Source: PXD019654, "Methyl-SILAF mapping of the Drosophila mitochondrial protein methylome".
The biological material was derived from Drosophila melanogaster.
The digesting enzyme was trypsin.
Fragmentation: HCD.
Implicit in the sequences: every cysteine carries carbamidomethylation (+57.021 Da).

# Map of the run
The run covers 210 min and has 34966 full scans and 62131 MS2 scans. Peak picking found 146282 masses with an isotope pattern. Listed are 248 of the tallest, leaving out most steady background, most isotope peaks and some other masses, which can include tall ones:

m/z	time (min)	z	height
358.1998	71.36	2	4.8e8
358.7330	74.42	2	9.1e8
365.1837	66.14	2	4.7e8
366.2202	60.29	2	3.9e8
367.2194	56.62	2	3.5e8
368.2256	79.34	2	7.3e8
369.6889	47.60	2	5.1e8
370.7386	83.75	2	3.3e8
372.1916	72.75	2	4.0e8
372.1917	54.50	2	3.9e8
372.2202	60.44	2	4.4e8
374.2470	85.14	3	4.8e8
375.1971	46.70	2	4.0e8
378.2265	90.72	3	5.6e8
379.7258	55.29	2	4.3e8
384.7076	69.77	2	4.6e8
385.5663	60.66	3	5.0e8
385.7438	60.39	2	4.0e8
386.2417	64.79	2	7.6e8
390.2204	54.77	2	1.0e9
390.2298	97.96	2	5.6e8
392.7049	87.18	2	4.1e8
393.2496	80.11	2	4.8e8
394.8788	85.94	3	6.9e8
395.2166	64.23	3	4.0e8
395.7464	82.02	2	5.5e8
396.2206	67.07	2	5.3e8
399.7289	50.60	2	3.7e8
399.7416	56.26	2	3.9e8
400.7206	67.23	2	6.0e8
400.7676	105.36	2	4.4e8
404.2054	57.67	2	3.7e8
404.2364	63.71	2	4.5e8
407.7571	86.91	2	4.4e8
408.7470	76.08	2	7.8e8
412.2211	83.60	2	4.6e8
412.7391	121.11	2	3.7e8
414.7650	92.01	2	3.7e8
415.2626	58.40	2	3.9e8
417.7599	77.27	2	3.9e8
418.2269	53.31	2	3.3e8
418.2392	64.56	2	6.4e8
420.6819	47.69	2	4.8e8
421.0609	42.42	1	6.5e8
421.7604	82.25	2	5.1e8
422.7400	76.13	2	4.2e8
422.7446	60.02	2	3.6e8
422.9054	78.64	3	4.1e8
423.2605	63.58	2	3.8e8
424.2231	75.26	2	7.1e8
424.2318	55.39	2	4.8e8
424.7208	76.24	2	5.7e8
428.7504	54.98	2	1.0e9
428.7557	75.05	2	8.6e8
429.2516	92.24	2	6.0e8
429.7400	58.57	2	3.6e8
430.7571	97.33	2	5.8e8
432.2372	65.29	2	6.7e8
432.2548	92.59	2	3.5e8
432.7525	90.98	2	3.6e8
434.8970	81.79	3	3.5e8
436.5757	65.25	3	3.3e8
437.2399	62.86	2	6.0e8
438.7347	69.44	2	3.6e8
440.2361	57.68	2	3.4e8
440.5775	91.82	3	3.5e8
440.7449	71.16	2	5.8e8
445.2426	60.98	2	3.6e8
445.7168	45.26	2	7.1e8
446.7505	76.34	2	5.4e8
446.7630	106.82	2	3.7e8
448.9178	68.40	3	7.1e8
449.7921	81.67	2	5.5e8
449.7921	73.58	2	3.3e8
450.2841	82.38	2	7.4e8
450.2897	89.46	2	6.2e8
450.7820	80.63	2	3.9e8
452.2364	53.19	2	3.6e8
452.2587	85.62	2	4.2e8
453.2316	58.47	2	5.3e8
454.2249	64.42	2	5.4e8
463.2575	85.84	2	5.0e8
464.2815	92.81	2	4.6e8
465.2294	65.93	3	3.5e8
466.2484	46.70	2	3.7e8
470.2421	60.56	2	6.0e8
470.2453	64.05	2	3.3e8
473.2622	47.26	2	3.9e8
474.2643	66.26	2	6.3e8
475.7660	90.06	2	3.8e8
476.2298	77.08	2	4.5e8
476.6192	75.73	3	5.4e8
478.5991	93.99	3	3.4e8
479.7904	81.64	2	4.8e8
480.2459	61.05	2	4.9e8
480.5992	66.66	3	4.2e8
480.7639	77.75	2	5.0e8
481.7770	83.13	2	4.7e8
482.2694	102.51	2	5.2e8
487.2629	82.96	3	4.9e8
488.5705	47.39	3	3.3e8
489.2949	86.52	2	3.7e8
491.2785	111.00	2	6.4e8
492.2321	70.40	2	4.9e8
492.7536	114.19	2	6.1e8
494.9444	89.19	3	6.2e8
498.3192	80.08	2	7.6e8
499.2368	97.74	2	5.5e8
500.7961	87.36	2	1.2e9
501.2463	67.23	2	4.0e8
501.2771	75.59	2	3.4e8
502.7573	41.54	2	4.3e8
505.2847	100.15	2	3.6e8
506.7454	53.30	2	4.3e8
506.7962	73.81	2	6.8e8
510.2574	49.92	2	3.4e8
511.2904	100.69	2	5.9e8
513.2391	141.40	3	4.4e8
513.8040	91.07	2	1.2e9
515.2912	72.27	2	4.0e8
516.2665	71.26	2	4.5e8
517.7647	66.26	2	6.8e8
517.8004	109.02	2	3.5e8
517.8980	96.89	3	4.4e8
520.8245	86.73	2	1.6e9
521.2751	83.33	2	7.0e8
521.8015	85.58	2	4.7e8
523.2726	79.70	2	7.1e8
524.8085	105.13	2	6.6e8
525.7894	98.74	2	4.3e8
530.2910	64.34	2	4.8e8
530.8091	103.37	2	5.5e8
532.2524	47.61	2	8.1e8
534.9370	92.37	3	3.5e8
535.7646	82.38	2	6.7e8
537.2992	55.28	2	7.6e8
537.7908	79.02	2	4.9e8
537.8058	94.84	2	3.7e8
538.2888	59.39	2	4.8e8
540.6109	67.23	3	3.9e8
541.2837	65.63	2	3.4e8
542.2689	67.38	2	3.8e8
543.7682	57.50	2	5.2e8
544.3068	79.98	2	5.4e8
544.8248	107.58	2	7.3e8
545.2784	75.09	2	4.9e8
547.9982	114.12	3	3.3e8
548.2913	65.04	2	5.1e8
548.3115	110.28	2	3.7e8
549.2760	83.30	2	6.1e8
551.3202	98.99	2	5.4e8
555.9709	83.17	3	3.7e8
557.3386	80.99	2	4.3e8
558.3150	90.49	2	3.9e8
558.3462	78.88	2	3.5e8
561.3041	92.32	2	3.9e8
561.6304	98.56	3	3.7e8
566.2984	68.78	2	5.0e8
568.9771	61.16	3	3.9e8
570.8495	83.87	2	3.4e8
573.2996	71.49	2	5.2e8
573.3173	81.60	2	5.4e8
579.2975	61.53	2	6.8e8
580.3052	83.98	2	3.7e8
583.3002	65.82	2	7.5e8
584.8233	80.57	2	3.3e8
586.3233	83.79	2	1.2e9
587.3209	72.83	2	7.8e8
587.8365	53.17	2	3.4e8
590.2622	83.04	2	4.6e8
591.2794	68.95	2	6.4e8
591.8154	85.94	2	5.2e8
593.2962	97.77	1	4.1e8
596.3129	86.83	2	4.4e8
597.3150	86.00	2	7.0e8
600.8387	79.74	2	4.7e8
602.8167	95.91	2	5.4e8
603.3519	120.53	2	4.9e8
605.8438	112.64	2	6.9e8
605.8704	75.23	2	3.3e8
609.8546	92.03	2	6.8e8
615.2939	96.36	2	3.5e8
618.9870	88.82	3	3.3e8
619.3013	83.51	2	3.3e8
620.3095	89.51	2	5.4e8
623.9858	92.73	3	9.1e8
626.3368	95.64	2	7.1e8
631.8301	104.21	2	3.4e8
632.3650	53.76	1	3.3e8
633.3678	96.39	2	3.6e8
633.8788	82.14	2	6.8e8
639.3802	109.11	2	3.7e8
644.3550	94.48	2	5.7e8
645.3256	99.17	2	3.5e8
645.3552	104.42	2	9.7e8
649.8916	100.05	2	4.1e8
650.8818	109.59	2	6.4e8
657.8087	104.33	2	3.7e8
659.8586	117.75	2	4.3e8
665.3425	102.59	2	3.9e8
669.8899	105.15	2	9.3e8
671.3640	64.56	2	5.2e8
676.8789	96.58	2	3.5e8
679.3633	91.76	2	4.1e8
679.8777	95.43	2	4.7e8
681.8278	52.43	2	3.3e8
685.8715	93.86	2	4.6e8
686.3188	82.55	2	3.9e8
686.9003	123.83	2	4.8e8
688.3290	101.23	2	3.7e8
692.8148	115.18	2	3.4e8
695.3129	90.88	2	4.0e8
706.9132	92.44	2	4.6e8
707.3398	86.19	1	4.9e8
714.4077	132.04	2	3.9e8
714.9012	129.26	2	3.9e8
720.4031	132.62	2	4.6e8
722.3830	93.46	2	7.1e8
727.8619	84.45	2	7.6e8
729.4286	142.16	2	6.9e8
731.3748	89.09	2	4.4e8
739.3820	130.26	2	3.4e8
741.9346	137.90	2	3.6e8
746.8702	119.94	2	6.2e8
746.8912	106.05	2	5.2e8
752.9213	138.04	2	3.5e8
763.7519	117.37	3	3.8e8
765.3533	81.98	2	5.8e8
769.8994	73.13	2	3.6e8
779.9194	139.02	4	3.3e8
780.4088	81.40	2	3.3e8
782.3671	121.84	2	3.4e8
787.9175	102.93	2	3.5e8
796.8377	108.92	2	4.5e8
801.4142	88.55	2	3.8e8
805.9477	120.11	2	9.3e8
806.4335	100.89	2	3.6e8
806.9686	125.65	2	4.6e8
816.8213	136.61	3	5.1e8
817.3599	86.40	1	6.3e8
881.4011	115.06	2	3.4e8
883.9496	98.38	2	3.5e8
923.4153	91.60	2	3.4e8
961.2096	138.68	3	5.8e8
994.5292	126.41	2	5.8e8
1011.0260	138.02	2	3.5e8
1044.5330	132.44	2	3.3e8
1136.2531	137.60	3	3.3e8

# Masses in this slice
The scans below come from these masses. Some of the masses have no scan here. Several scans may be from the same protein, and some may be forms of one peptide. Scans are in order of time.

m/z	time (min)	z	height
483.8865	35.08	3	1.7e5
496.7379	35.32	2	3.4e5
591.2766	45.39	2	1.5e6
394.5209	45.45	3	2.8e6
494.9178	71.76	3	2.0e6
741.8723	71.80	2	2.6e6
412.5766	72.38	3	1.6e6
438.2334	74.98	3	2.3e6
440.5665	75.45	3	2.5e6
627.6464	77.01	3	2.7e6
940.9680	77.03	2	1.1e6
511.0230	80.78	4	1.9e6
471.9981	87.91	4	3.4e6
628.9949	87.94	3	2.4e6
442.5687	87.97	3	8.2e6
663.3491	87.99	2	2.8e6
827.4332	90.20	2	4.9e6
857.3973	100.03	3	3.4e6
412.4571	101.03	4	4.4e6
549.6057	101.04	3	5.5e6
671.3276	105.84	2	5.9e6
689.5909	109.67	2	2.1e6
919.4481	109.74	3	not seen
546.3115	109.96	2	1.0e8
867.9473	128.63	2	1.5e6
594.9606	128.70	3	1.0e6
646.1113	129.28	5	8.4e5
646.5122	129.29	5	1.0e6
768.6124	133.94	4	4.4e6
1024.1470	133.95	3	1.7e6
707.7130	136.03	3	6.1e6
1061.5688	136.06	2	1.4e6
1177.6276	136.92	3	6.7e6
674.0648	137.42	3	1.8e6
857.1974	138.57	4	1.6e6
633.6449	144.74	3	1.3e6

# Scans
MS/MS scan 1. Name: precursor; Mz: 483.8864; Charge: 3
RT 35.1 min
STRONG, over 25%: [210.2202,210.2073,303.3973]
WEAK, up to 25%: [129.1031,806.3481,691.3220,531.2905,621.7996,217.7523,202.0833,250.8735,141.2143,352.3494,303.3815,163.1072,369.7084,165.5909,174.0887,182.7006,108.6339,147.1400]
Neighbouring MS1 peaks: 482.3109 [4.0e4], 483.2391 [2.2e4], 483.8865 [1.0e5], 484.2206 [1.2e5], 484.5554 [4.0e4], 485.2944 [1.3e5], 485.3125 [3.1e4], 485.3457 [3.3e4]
Suggested sequence: NSDAAGKDCPSTAR
Match confidence: 0.90
Peak assignments: 165.59 = y3-NH3^2; 174.09 = a2; 202.08 = b2; 531.29 = y5; 691.32 = y6; 806.35 = y7

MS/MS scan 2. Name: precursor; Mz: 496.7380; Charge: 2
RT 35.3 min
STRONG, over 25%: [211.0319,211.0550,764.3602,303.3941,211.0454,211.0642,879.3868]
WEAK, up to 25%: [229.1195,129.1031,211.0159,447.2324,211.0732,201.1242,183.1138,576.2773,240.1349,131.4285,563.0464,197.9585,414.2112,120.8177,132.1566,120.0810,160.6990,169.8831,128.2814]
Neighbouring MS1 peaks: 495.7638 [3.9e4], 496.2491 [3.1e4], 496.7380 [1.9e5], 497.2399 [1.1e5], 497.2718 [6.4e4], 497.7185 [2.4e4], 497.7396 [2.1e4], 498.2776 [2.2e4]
Suggested sequence: LDSTEGNTR
Match confidence: 0.99
Peak assignments: 201.12 = a2; 229.12 = b2; 447.23 = y4; 576.28 = y5; 764.36 = y7; 879.39 = y8

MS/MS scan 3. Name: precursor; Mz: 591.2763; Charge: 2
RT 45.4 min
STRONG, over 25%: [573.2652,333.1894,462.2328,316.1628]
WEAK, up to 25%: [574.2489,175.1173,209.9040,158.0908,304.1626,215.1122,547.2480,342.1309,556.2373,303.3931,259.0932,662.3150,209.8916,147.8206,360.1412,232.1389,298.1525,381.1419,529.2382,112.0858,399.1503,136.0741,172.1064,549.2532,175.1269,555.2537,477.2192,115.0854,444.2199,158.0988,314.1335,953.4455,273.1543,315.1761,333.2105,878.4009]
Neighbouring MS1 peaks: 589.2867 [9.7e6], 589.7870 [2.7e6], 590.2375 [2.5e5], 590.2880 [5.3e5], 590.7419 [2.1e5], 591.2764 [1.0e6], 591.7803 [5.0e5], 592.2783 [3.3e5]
Suggested sequence: LDYQDKDER
Match confidence: 0.90
Peak assignments: 112.09 = Imm-R-NH3; 136.07 = Imm-Y; 158.09 = y1-NH3; 175.12 = y1; 304.16 = y2; 477.22 = y7^2; 662.32 = y5; 878.40 = b7; 953.45 = y7

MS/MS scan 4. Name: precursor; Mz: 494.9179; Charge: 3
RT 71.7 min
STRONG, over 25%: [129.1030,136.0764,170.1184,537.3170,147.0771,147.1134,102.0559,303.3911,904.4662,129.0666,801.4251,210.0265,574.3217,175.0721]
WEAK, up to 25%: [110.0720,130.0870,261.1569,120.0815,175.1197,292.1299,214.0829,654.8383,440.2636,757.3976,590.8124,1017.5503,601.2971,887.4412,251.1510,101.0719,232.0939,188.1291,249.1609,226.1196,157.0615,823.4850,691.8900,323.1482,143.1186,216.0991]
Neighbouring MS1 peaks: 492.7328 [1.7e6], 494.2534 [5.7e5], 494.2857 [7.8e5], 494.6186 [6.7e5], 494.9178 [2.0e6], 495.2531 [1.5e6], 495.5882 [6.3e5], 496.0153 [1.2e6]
Suggested sequence: SSGAYIFRPNENK
Match confidence: 0.99
Peak assignments: 101.07 = internal-GA-CO; 102.06 = Imm-E; 120.08 = Imm-F; 129.07 = internal-GA; 129.10 = y1-H2O; 130.09 = y1-NH3; 136.08 = Imm-Y; 147.08 = a2; 147.11 = y1; 157.06 = b2-H2O; 175.07 = b2; 214.08 = b3-H2O; 216.10 = internal-SGA; 232.09 = b3; 261.16 = y2; 292.13 = internal-GAY; 590.81 = y9^2; 601.30 = y5; 654.84 = y11^2; 757.40 = y6; 887.44 = y7-NH3; 904.47 = y7; 1017.55 = y8

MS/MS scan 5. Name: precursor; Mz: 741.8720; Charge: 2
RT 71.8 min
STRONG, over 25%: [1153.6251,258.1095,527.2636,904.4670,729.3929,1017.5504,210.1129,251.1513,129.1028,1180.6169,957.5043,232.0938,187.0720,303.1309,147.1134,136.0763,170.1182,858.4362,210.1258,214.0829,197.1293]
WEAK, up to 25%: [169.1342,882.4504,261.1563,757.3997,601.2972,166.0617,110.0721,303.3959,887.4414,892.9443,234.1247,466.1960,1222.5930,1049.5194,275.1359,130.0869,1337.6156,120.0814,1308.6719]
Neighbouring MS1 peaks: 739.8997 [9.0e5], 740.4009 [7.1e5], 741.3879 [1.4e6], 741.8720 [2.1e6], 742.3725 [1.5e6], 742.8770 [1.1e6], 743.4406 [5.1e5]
The same neutral mass as scan 4, at another charge and at about the same time. Recurring here: scan 4's b3, y1, y2, y5, y6, y7 and y8.
Suggested sequence: SSGAYIFRPNENK
Match confidence: 0.99
Peak assignments: 120.08 = Imm-F; 129.10 = y1-H2O; 130.09 = y1-NH3; 136.08 = Imm-Y; 147.11 = y1; 214.08 = b3-H2O; 232.09 = b3; 261.16 = y2; 275.14 = a4; 303.13 = b4; 466.20 = b5; 601.30 = y5; 757.40 = y6; 882.45 = b8; 887.44 = y7-NH3; 904.47 = y7; 1017.55 = y8; 1180.62 = y9; 1222.59 = b11; 1308.67 = y11

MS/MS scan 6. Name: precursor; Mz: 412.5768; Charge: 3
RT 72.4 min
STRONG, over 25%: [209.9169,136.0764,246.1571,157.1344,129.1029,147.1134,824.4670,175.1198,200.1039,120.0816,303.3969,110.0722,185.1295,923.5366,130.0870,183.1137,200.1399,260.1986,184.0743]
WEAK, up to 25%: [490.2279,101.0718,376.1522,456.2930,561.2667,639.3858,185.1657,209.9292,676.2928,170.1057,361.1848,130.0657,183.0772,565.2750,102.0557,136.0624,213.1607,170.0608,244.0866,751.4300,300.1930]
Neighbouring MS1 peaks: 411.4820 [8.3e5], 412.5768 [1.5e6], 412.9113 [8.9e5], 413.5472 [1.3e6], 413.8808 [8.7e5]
Suggested sequence: LAQVGQEHLLK
Match confidence: 0.99
Peak assignments: 101.07 = Imm-Q; 102.06 = Imm-E; 110.07 = Imm-H; 129.10 = y1-H2O; 130.09 = y1-NH3; 147.11 = y1; 157.13 = a2; 185.13 = b2; 260.20 = y2; 639.39 = y5; 824.47 = y7; 923.54 = y8
Probably co-isolated: VLSPYDAEDAR, 3+, precursor 412.54. Ions: 175.12 = y1; 213.16 = b2; 246.16 = y2; 300.19 = b3; 361.18 = y3; 490.23 = y4; 561.27 = y5; 676.29 = y6

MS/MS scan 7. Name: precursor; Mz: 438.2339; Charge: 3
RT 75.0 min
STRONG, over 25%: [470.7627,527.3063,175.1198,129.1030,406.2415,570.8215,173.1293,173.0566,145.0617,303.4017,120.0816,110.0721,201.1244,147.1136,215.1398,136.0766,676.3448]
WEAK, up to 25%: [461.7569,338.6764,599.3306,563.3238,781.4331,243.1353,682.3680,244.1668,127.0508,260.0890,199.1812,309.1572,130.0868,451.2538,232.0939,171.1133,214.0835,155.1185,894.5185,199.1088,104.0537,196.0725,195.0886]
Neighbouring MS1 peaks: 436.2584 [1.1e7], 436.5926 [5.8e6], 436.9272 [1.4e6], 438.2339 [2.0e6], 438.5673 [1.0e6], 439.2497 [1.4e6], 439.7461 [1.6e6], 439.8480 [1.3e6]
Suggested sequence: DGSLELMVHRR
Match confidence: 0.99
Peak assignments: 104.05 = Imm-M; 110.07 = Imm-H; 145.06 = a2; 173.06 = b2; 173.13 = internal-SL-CO; 175.12 = y1; 201.12 = internal-SL; 215.14 = internal-LE-CO; 232.09 = a3; 243.14 = internal-LE; 260.09 = b3; 406.24 = y6^2; 451.25 = y3-NH3; 461.76 = y7-H2O^2; 470.76 = y7^2; 527.31 = y8^2; 570.82 = y9^2; 599.33 = y10^2

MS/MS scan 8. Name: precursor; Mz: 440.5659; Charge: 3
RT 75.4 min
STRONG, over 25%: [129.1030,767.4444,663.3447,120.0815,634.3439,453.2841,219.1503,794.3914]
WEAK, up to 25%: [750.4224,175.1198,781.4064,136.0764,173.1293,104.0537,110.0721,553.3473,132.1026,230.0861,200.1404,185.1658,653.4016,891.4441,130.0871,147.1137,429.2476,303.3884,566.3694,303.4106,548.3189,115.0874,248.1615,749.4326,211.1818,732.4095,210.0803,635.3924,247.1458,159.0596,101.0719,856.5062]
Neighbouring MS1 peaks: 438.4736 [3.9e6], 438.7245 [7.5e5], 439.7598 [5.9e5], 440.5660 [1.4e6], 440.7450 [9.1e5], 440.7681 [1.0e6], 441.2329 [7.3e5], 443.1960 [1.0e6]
Suggested sequence: AKQTPMDRPYL
Match confidence: 0.99
Peak assignments: 101.07 = Imm-Q; 104.05 = Imm-M; 132.10 = y1; 136.08 = Imm-Y; 200.14 = b2; 429.25 = b4; 548.32 = y4; 663.34 = y5; 794.39 = y6; 891.44 = y7

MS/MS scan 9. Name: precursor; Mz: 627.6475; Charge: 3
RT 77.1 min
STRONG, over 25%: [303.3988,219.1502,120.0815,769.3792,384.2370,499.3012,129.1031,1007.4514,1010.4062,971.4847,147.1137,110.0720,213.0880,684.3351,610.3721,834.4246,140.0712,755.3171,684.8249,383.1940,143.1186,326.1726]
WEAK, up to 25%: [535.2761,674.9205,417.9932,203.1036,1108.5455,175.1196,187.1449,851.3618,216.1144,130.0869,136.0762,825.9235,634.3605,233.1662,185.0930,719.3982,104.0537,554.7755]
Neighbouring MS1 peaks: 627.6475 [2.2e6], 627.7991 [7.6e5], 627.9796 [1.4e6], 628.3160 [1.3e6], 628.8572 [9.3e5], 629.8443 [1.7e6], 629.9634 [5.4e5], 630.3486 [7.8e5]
Suggested sequence: ETLGIMQHHDAITGTEK
Match confidence: 0.99
Peak assignments: 104.05 = Imm-M; 110.07 = Imm-H; 129.10 = y1-H2O; 130.09 = y1-NH3; 147.11 = y1; 203.10 = a2; 213.09 = b2-H2O; 326.17 = b3-H2O; 383.19 = b4-H2O; 535.28 = y5; 554.78 = y10^2; 719.40 = y7; 769.38 = y14^2; 825.92 = y15^2; 834.42 = y8; 971.48 = y9; 1108.55 = y10

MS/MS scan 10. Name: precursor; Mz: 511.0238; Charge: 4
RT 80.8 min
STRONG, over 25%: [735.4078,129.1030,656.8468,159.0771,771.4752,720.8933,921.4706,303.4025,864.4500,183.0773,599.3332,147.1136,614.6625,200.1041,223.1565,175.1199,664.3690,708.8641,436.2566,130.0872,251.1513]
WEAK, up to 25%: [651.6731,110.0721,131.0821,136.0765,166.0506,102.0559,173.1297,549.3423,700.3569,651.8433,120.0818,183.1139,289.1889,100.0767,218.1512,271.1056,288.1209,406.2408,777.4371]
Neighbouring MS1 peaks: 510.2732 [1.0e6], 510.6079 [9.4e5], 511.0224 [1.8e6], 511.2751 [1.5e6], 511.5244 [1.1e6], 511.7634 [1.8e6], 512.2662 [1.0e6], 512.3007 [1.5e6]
Relative to scan 7, the neutral mass is about 728.39 Da heavier. Shared peaks include that scan's y1, y6^2 and y10^2.
Suggested sequence: AQGGSSLKDGSLELMVHRR
Match confidence: 0.90
Peak assignments: 102.06 = Imm-E; 110.07 = Imm-H; 175.12 = y1; 183.08 = b2-NH3; 200.10 = b2; 406.24 = y6^2; 549.34 = y4-H2O; 599.33 = y10^2; 614.66 = y17^3; 656.85 = y11^2; 720.89 = y12^2; 777.44 = y13^2

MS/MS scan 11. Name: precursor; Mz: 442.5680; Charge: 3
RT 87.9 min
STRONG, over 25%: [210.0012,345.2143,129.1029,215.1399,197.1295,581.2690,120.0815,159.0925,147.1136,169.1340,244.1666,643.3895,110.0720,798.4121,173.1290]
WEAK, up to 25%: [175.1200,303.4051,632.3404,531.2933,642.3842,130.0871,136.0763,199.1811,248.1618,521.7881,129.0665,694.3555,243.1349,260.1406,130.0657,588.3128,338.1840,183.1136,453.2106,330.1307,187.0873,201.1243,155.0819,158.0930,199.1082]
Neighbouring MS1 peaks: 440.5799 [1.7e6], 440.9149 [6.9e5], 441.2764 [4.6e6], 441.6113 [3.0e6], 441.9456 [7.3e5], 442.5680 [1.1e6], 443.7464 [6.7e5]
Suggested sequence: SLHDAGITWPTK
Match confidence: 0.99
Peak assignments: 110.07 = Imm-H; 129.10 = y1-H2O; 130.09 = y1-NH3; 147.11 = y1; 159.09 = Imm-W; 173.13 = a2; 183.11 = b2-H2O; 201.12 = b2; 248.16 = y2; 338.18 = b3; 345.21 = y3; 453.21 = b4; 531.29 = y4; 581.27 = b6; 632.34 = y5; 694.36 = b7

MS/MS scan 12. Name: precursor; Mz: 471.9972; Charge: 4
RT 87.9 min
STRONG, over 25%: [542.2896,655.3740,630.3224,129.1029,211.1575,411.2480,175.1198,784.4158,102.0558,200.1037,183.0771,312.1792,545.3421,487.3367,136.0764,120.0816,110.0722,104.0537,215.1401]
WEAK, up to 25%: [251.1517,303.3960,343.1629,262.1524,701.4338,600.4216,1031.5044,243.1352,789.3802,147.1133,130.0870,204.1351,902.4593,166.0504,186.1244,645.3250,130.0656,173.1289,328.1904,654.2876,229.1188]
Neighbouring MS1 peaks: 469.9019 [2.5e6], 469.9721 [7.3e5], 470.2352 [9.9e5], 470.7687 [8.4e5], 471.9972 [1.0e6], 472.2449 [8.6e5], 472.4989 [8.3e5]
Against scan 10, the neutral mass is about 156.11 Da lighter. The peaks in common include that scan's b2 and y1. Moved by the same mass, divided by the ion's charge: scan 10's y6^2 to 328.19 (y5^2 here).
Suggested sequence: AQGGSSLKDGSLELMVHR
Match confidence: 0.90
Peak assignments: 102.06 = Imm-E; 104.05 = Imm-M; 110.07 = Imm-H; 175.12 = y1; 183.08 = b2-NH3; 200.10 = b2; 312.18 = y2; 328.19 = y5^2; 411.25 = y3; 542.29 = y4; 655.37 = y5; 784.42 = y6

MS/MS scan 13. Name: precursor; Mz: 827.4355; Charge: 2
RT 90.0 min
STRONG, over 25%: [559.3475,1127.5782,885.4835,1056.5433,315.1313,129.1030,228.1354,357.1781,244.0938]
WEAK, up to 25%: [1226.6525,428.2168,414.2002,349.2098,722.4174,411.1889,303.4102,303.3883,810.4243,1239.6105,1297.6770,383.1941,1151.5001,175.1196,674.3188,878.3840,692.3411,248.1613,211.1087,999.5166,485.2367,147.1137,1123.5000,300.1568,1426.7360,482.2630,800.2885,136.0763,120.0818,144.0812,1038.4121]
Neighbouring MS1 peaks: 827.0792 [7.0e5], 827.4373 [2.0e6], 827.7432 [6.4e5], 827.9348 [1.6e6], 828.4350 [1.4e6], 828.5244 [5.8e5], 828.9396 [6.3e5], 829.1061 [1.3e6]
Suggested sequence: INEAVAGNYYPITTK
Match confidence: 0.99
Peak assignments: 129.10 = y1-H2O; 136.08 = Imm-Y; 147.11 = y1; 211.11 = b2-NH3; 228.14 = b2; 244.09 = internal-NE; 248.16 = y2; 300.16 = internal-EAV; 315.13 = internal-NEA; 349.21 = y3; 357.18 = b3; 411.19 = b4-NH3; 414.20 = internal-NEAV; 428.22 = b4; 559.35 = y5; 722.42 = y6; 885.48 = y7; 999.52 = y8; 1056.54 = y9; 1127.58 = y10; 1226.65 = y11; 1297.68 = y12; 1426.74 = y13

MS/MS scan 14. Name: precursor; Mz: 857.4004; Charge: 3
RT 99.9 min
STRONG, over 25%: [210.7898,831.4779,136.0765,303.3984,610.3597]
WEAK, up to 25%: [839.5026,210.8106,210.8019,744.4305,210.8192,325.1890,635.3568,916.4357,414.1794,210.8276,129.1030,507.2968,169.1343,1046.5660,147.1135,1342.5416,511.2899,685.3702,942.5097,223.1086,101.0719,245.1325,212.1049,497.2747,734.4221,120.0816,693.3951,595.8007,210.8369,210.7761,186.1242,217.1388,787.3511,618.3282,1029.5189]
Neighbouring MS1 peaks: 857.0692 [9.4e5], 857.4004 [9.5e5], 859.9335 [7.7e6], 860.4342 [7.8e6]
Suggested sequence: FEHIMENGEDASYSQPVQFNVK at M+1
Match confidence: 0.90
Peak assignments: 101.07 = Imm-Q; 120.08 = Imm-F; 129.10 = y1-H2O; 136.08 = Imm-Y; 147.11 = y1; 325.19 = internal-QPV; 414.18 = b3; 507.30 = y4; 618.33 = y5-NH3; 635.36 = y5; 685.37 = internal-PVQFNV; 734.42 = y6; 787.35 = b6; 831.48 = y7; 942.51 = y8-NH3; 1046.57 = y9; 1342.54 = b12-H2O

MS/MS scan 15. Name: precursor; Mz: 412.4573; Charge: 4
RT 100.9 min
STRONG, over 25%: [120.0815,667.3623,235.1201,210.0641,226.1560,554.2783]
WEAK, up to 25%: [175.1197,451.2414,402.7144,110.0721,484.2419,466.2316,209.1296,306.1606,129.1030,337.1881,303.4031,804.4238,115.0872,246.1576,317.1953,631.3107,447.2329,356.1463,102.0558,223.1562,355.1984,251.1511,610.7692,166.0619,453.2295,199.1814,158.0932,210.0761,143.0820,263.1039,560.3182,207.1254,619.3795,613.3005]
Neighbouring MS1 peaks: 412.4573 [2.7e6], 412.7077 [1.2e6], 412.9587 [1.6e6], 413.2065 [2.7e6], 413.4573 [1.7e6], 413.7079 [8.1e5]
Suggested sequence: KPEEFDPHLTFMR
Match confidence: 0.99
Peak assignments: 102.06 = Imm-E; 110.07 = Imm-H; 120.08 = Imm-F; 158.09 = y1-NH3; 175.12 = y1; 207.13 = internal-PH-CO; 209.13 = b2-NH3; 223.16 = internal-HL-CO; 226.16 = b2; 235.12 = internal-PH; 251.15 = internal-HL; 263.10 = internal-FD; 306.16 = y2; 337.19 = b3-H2O; 355.20 = b3; 356.15 = internal-PEE; 402.71 = y6^2; 451.24 = y7^2; 453.23 = y3; 466.23 = b4-H2O; 484.24 = b4; 554.28 = y4; 613.30 = b5-H2O; 631.31 = b5; 667.36 = y5; 804.42 = y6

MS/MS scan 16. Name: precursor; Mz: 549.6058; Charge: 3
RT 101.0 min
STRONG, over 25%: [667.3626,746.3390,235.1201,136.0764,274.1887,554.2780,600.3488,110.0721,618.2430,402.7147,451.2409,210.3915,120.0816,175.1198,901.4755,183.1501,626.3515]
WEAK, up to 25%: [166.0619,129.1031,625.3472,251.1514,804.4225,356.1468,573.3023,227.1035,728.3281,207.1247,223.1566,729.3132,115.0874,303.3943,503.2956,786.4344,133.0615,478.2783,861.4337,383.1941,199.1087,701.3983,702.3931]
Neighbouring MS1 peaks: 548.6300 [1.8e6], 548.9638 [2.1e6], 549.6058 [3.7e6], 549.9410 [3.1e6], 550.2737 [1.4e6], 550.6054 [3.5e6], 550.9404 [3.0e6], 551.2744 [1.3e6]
The same neutral mass as scan 15, at another charge and at about the same time. Shared peaks include scan 15's y1, y4, y5, y6, y6^2 and y7^2.
Suggested sequence: KPEEFDPHLTFMR
Match confidence: 0.90
Peak assignments: 110.07 = Imm-H; 120.08 = Imm-F; 175.12 = y1; 199.11 = internal-PE-CO; 207.12 = internal-PH-CO; 223.16 = internal-HL-CO; 227.10 = internal-PE; 235.12 = internal-PH; 251.15 = internal-HL; 356.15 = internal-PEE; 402.71 = y6^2; 451.24 = y7^2; 554.28 = y4; 618.24 = internal-PEEFD; 667.36 = y5; 728.33 = b6-H2O; 729.31 = b6-NH3; 746.34 = b6; 804.42 = y6; 901.48 = y7

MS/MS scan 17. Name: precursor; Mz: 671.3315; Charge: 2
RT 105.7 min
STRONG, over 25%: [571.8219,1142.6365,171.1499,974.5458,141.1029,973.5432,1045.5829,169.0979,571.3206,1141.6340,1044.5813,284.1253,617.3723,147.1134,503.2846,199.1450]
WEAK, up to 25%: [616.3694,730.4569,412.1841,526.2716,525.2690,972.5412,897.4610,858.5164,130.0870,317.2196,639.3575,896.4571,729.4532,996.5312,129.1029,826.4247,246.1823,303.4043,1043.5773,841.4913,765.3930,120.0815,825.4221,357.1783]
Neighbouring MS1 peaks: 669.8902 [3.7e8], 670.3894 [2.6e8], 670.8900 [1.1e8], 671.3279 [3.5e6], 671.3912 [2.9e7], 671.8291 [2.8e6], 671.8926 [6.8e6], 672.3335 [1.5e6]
Suggested sequence: FNSDIASDGIFR
Match confidence: 0.60
Peak assignments: 120.08 = Imm-F; 765.39 = y7
Probably co-isolated: VVPADQLLGEAVK, 2+, precursor 669.89. Ions: 147.11 = y1; 199.15 = b2; 246.18 = y2; 317.22 = y3; 503.28 = y5; 616.37 = y6; 729.45 = y7; 972.54 = y9; 1043.58 = y10

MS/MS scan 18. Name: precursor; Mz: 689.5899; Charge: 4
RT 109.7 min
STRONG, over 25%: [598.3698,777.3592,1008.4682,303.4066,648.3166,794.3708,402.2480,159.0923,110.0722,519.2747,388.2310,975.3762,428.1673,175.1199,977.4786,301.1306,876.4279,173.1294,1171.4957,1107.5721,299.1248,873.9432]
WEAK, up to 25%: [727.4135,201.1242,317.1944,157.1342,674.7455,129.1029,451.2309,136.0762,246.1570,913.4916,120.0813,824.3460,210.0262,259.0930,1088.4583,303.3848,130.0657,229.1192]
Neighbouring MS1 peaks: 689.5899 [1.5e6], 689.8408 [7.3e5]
Suggested sequence: AIEHIDDVDPLEYHGHWEPVGVAR at M+1
Match confidence: 0.90
Peak assignments: 110.07 = Imm-H; 136.08 = Imm-Y; 157.13 = a2; 159.09 = Imm-W; 175.12 = y1; 201.12 = internal-ID-CO; 229.12 = internal-ID; 246.16 = y2; 301.13 = internal-YH; 402.25 = y4; 451.23 = b4; 598.37 = y6; 727.41 = y7; 794.37 = b7; 873.94 = y15^2; 913.49 = y8; 1008.47 = b9; 1107.57 = y10

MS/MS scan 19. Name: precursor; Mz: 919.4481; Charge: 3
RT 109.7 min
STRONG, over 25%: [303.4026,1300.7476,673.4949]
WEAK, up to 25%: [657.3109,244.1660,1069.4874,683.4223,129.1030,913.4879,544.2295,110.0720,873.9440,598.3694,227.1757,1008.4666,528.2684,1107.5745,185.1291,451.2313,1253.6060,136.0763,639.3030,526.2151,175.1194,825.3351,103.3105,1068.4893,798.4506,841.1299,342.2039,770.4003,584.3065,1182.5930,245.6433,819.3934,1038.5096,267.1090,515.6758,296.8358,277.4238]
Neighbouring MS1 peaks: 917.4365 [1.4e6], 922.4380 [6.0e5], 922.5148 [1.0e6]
Suggested sequence: AIEHIDDVDPLEYHGHWEPVGVAR at M+2
Match confidence: 0.90
Peak assignments: 110.07 = Imm-H; 136.08 = Imm-Y; 175.12 = y1; 185.13 = b2; 451.23 = b4; 598.37 = y6; 873.94 = y15^2; 913.49 = y8; 1008.47 = b9; 1038.51 = y18^2; 1107.57 = y10

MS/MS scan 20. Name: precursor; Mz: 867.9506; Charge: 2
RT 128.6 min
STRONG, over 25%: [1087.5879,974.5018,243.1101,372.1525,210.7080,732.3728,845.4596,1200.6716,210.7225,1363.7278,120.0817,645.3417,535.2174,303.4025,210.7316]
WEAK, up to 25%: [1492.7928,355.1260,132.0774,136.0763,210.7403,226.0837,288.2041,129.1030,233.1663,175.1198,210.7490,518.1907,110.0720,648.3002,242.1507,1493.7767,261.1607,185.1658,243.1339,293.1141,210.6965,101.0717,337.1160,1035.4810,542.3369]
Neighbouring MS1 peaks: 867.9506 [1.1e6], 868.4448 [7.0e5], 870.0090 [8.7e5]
Suggested sequence: NQEYIIELSPMEIR
Match confidence: 0.90
Peak assignments: 101.07 = Imm-Q; 136.08 = Imm-Y; 175.12 = y1; 226.08 = b2-NH3; 243.11 = b2; 243.13 = internal-IE; 288.20 = y2; 293.11 = internal-EY; 355.13 = b3-NH3; 372.15 = b3; 518.19 = b4-NH3; 535.22 = b4; 645.34 = y5; 648.30 = b5; 732.37 = y6; 845.46 = y7; 974.50 = y8; 1087.59 = y9; 1200.67 = y10; 1363.73 = y11

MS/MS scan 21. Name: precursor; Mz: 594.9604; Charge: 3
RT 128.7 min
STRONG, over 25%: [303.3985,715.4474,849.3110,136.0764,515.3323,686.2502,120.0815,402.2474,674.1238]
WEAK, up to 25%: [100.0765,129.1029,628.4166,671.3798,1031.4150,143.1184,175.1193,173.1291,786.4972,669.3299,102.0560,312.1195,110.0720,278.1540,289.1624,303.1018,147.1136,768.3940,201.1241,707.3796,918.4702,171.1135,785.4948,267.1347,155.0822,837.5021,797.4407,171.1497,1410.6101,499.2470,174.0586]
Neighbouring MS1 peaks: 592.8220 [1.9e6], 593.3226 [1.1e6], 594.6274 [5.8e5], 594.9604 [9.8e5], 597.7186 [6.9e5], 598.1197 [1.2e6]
Suggested sequence: no confident match

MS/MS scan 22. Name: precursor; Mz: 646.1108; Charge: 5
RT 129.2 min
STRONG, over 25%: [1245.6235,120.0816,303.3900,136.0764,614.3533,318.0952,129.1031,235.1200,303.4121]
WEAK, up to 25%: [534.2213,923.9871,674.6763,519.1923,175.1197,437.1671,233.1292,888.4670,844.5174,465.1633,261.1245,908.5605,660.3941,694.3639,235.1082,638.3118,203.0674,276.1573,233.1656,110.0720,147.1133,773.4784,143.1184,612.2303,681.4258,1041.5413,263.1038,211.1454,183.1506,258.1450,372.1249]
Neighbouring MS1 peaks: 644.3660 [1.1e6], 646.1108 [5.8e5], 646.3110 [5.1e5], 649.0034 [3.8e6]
Suggested sequence: SDDFFPYASDPHAYWTGYFTSRPTLKR at M+1
Match confidence: 0.90
Peak assignments: 110.07 = Imm-H; 120.08 = Imm-F; 136.08 = Imm-Y; 175.12 = y1; 203.07 = b2; 318.10 = b3; 437.17 = a4; 465.16 = b4; 534.22 = internal-PYASD; 612.23 = b5; 694.36 = y17^3; 888.47 = y14^2; 923.99 = y15^2

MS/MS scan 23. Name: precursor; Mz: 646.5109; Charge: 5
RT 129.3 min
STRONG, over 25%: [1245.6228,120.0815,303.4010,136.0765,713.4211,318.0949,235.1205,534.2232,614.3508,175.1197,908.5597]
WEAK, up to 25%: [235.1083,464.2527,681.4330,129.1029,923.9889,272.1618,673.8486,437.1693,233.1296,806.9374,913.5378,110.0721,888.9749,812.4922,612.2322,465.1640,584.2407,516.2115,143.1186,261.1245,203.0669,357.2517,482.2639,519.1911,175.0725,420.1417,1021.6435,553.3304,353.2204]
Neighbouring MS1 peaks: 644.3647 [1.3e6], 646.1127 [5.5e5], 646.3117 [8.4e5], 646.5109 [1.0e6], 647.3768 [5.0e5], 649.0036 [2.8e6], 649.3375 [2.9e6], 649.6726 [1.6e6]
Suggested sequence: SDDFFPYASDPHAYWTGYFTSRPTLKR at M+3
Match confidence: 0.90
Peak assignments: 110.07 = Imm-H; 120.08 = Imm-F; 136.08 = Imm-Y; 175.07 = a2; 175.12 = y1; 203.07 = b2; 318.09 = b3; 437.17 = a4; 465.16 = b4; 534.22 = internal-PYASD; 553.33 = y9^2; 584.24 = a5; 612.23 = b5; 806.94 = y13^2; 923.99 = y15^2

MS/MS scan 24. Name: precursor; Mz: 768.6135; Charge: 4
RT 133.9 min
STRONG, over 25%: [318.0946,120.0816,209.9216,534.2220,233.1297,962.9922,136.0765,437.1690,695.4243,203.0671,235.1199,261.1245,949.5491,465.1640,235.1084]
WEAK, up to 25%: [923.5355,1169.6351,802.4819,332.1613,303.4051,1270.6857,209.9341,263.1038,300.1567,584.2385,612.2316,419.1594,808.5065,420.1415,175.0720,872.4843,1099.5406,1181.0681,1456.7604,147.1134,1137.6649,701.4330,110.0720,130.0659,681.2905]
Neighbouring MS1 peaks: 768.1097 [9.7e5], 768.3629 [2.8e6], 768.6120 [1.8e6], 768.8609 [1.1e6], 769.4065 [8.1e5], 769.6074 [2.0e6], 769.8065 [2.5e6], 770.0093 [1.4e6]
Suggested sequence: SDDFFPYASDPHAYWTGYFTSRPTLK at M+2
Match confidence: 0.99
Peak assignments: 110.07 = Imm-H; 120.08 = Imm-F; 136.08 = Imm-Y; 147.11 = y1; 175.07 = a2; 203.07 = b2; 233.13 = internal-PY-CO; 235.11 = internal-YA; 235.12 = internal-PH; 261.12 = internal-PY; 263.10 = internal-DF; 318.09 = b3; 332.16 = internal-PYA; 437.17 = a4; 465.16 = b4; 534.22 = internal-PYASD; 584.24 = a5; 612.23 = b5; 701.43 = y6; 802.48 = y7; 949.55 = y8; 962.99 = y16^2; 1099.54 = y19^2; 1169.64 = y10; 1181.07 = y20^2; 1270.69 = y11; 1456.76 = y12

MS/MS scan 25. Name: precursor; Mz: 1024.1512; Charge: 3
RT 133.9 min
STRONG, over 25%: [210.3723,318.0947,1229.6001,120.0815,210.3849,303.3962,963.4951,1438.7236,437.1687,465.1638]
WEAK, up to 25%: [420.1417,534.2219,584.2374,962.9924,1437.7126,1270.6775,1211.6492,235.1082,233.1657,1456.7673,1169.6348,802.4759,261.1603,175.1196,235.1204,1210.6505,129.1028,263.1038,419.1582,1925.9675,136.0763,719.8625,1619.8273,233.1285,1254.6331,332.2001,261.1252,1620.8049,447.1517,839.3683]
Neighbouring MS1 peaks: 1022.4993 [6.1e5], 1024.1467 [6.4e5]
Suggested sequence: SDDFFPYASDPHAYWTGYFTSRPTLK at M+1
Match confidence: 0.90
Peak assignments: 120.08 = Imm-F; 129.10 = y1-H2O; 136.08 = Imm-Y; 318.09 = b3; 437.17 = a4; 447.15 = b4-H2O; 465.16 = b4; 534.22 = internal-PYASD; 802.48 = y7; 962.99 = y16^2; 963.50 = y16^2+i; 1169.63 = y10; 1229.60 = y21^2; 1270.68 = y11; 1456.77 = y12; 1619.83 = y13

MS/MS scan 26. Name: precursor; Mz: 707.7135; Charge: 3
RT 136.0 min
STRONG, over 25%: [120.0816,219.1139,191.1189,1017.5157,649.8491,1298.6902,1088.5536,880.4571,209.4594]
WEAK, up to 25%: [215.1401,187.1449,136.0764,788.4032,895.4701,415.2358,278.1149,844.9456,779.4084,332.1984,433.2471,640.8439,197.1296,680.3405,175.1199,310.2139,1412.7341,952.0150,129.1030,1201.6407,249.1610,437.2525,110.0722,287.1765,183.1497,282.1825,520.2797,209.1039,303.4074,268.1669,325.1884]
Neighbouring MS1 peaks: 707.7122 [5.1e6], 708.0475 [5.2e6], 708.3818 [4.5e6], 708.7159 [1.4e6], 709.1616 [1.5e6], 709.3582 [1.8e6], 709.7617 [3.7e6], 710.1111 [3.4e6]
Suggested sequence: FALTLYNPLAHTVNEYVR
Match confidence: 0.99
Peak assignments: 110.07 = Imm-H; 120.08 = Imm-F; 136.08 = Imm-Y; 175.12 = y1; 187.14 = internal-LT-CO; 191.12 = a2; 197.13 = internal-LT-H2O; 209.10 = internal-AH; 215.14 = internal-LT; 219.11 = b2; 278.11 = internal-YN; 282.18 = internal-PLA; 325.19 = internal-NPL; 332.20 = b3; 415.24 = b4-H2O; 433.25 = b4; 437.25 = y3; 640.84 = y11-H2O^2; 649.85 = y11^2; 680.34 = y5; 779.41 = y6; 788.40 = y13^2; 844.95 = y14^2; 880.46 = y7; 895.47 = y15^2; 952.02 = y16^2; 1017.52 = y8; 1088.55 = y9; 1201.64 = y10; 1298.69 = y11; 1412.73 = y12

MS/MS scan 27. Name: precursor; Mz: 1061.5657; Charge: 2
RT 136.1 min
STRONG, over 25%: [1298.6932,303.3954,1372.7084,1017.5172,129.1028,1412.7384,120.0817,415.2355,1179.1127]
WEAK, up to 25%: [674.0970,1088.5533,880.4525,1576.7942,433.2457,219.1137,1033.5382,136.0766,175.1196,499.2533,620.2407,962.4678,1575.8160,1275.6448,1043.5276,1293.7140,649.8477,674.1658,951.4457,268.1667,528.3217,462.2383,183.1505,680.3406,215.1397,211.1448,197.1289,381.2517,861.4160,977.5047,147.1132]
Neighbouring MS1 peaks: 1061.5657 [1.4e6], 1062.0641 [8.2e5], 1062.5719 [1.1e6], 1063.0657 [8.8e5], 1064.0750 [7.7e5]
Suggested sequence: FALTLYNPLAHTVNEYVR at M+1
Match confidence: 0.99
Peak assignments: 120.08 = Imm-F; 136.08 = Imm-Y; 175.12 = y1; 183.15 = internal-PL-CO; 197.13 = internal-LT-H2O; 211.14 = internal-PL; 215.14 = internal-LT; 219.11 = b2; 415.24 = b4-H2O; 433.25 = b4; 528.32 = b5-H2O; 649.85 = y11^2; 680.34 = y5; 880.45 = y7; 1017.52 = y8; 1088.55 = y9; 1298.69 = y11; 1412.74 = y12; 1575.82 = y13

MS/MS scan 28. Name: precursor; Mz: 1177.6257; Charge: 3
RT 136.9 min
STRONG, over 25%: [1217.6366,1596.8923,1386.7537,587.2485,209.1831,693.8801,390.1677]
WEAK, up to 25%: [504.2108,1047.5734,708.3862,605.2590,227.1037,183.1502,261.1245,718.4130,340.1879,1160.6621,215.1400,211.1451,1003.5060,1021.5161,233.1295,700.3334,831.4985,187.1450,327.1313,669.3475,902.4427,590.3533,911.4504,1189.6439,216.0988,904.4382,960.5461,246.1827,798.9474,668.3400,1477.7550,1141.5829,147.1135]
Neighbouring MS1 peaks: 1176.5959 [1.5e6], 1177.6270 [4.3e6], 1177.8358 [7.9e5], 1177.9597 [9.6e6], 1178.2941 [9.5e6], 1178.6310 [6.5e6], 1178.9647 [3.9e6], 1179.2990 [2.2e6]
Suggested sequence: TIVAWHPDTPVPYENTLPLPEISEIQSSAVVK
Match confidence: 0.99
Peak assignments: 147.11 = y1; 183.15 = internal-LP-CO; 187.15 = a2; 211.15 = internal-LP; 215.14 = b2; 216.10 = internal-NT; 227.10 = internal-PE; 233.13 = internal-PY-CO; 246.18 = y2; 261.12 = internal-PY; 340.19 = internal-LPE; 390.17 = internal-PYE; 504.21 = internal-PYEN; 590.35 = y6; 605.26 = internal-PYENT; 669.35 = internal-PEISEI; 693.88 = y13^2; 700.33 = internal-PVPYEN; 708.39 = b6; 718.41 = y7; 798.95 = y15^2; 831.50 = y8; 911.45 = b16^2; 960.55 = y9; 1003.51 = b9-H2O; 1021.52 = b9; 1047.57 = y10; 1160.66 = y11; 1189.64 = a11; 1217.64 = b11; 1386.75 = y13; 1477.76 = b13; 1596.89 = y15

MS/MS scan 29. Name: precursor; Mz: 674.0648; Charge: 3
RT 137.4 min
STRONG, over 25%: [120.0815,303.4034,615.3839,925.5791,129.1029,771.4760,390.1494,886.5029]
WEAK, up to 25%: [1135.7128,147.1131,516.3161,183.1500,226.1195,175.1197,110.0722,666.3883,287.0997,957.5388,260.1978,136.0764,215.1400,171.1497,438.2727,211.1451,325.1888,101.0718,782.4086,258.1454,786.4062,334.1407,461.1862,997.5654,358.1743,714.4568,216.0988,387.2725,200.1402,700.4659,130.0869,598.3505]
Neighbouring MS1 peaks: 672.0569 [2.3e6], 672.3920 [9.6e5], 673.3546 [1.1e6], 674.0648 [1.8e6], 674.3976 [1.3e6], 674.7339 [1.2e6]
Suggested sequence: GVTLESQAVPIPQVLIDIK
Match confidence: 0.90
Peak assignments: 101.07 = Imm-Q; 129.10 = a2; 130.09 = y1-NH3; 147.11 = y1; 258.15 = b3; 260.20 = y2; 325.19 = internal-PQV; 438.27 = internal-IPQV; 666.39 = internal-PQVLID; 700.47 = y6; 786.41 = b8; 925.58 = y8; 1135.71 = y10

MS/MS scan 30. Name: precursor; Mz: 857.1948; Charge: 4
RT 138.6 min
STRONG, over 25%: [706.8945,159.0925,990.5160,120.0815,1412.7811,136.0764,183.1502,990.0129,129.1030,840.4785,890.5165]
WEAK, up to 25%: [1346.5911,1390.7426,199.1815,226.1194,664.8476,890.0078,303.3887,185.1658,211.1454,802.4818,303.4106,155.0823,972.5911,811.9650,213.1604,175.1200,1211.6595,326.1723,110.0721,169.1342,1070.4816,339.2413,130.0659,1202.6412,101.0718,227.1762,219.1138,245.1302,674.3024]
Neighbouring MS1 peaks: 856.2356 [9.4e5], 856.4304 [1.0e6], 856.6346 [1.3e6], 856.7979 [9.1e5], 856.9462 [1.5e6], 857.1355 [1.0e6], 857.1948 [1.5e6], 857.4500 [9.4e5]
Suggested sequence: VYNKDSYAEFEWLVGPIPIDDGIGKEVITR at M+2
Match confidence: 0.85
Peak assignments: 120.08 = Imm-F; 136.08 = Imm-Y; 155.08 = internal-GP; 159.09 = Imm-W; 175.12 = y1; 183.15 = internal-PI-CO; 185.17 = internal-LV-CO; 211.15 = internal-PI; 213.16 = internal-LV; 245.13 = b2-H2O; 326.17 = internal-PID; 706.89 = y13^2; 802.48 = y7; 811.97 = y15^2; 840.48 = y16^2; 890.01 = y17^2; 890.52 = y17^2+i; 972.59 = y9; 1070.48 = b9; 1202.64 = y11; 1346.59 = b11; 1412.78 = y13

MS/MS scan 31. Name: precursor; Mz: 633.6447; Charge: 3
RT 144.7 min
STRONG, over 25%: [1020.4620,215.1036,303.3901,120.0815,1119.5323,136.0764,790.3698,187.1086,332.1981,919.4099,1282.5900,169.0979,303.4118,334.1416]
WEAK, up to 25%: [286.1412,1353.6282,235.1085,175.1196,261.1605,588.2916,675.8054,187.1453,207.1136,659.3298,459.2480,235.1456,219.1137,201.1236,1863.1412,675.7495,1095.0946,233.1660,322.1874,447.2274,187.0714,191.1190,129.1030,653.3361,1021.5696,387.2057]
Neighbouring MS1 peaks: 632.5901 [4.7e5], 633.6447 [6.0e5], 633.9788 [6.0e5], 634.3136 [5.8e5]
Suggested sequence: VDAFLAYVTEMAEHFR
Match confidence: 0.99
Peak assignments: 120.08 = Imm-F; 136.08 = Imm-Y; 175.12 = y1; 187.07 = internal-DA; 187.11 = a2; 191.12 = internal-AF-CO; 201.12 = internal-VT; 207.11 = internal-AY-CO; 215.10 = b2; 219.11 = internal-AF; 233.17 = internal-FL-CO; 235.11 = internal-AY; 261.16 = internal-FL; 286.14 = b3; 322.19 = y2; 332.20 = internal-AFL; 334.14 = internal-DAF; 447.23 = internal-DAFL; 459.25 = y3; 588.29 = y4; 659.33 = y5; 790.37 = y6; 919.41 = y7; 1020.46 = y8; 1119.53 = y9; 1282.59 = y10; 1353.63 = y11

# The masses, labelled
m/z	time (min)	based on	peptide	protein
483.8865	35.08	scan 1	NSDAAGKDCPSTAR	mmy
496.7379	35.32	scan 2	LDSTEGNTR	LManII
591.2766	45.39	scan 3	LDYQDKDER	LManII
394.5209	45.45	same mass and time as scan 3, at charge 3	LDYQDKDER	LManII
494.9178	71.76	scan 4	SSGAYIFRPNENK	LManII
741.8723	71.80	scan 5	SSGAYIFRPNENK	LManII
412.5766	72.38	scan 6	LAQVGQEHLLK	mmy
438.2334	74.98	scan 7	DGSLELMVHRR	LManII
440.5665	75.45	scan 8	AKQTPMDRPYL	mRpL42
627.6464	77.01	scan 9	ETLGIMQHHDAITGTEK	LManII
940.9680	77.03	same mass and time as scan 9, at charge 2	ETLGIMQHHDAITGTEK	LManII
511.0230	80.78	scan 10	AQGGSSLKDGSLELMVHRR	LManII
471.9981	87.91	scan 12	AQGGSSLKDGSLELMVHR	LManII
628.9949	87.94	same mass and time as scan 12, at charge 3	AQGGSSLKDGSLELMVHR	LManII
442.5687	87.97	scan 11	SLHDAGITWPTK	LManII
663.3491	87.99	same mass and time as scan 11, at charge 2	SLHDAGITWPTK	LManII
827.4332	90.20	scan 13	INEAVAGNYYPITTK	LManII
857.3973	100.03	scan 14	FEHIMENGEDASYSQPVQFNVK at M+1	LManII
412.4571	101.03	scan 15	KPEEFDPHLTFMR	LManII
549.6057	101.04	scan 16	KPEEFDPHLTFMR	LManII
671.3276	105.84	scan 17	FNSDIASDGIFR (uncertain)	LManII, if the peptide is right
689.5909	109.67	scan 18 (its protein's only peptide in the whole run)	AIEHIDDVDPLEYHGHWEPVGVAR at M+1	CAH3 (rests on one peptide)
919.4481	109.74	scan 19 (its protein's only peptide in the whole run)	AIEHIDDVDPLEYHGHWEPVGVAR at M+2	CAH3 (rests on one peptide)
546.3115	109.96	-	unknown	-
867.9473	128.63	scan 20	NQEYIIELSPMEIR	LManII
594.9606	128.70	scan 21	unknown	-
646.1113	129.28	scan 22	SDDFFPYASDPHAYWTGYFTSRPTLKR at M+1	LManII
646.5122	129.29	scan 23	SDDFFPYASDPHAYWTGYFTSRPTLKR at M+3	LManII
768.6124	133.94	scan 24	SDDFFPYASDPHAYWTGYFTSRPTLK at M+2	LManII
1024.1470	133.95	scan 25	SDDFFPYASDPHAYWTGYFTSRPTLK at M+1	LManII
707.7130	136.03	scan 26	FALTLYNPLAHTVNEYVR	LManII
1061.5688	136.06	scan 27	FALTLYNPLAHTVNEYVR at M+1	LManII
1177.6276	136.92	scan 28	TIVAWHPDTPVPYENTLPLPEISEIQSSAVVK	mRpL42
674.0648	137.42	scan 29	GVTLESQAVPIPQVLIDIK	LManII
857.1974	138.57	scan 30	VYNKDSYAEFEWLVGPIPIDDGIGKEVITR at M+2	LManII
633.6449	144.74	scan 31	VDAFLAYVTEMAEHFR	LManII

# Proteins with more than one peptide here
- Scans 1 and 6: 2 peptides of UDP-N-acetylglucosamine diphosphorylase (mmy, Q8IGT8). These scans cover residues 64-74 and 461-474 of its 536 residues.
- Scans 2, 3, 4, 5, 7, 9, 10, 11, 12, 13, 14, 15, 16, 20, 22, 23, 24, 25, 26, 27, 29, 30 and 31: 18 peptides of Alpha-mannosidase (LManII, Q8IPB7). These scans cover residues 205-213, 276-291, 345-383, 405-434, 502-519, 534-552, 582-590, 652-664, 699-728, 763-777, 794-812, 921-942 and 1058-1071 of its 1080 residues. Scan 17 may belong here too.
- Scans 8 and 28: 2 peptides of Large ribosomal subunit protein mL42 (mRpL42, Q7K0A0). These scans cover residues 40-71 and 114-124 of its 124 residues.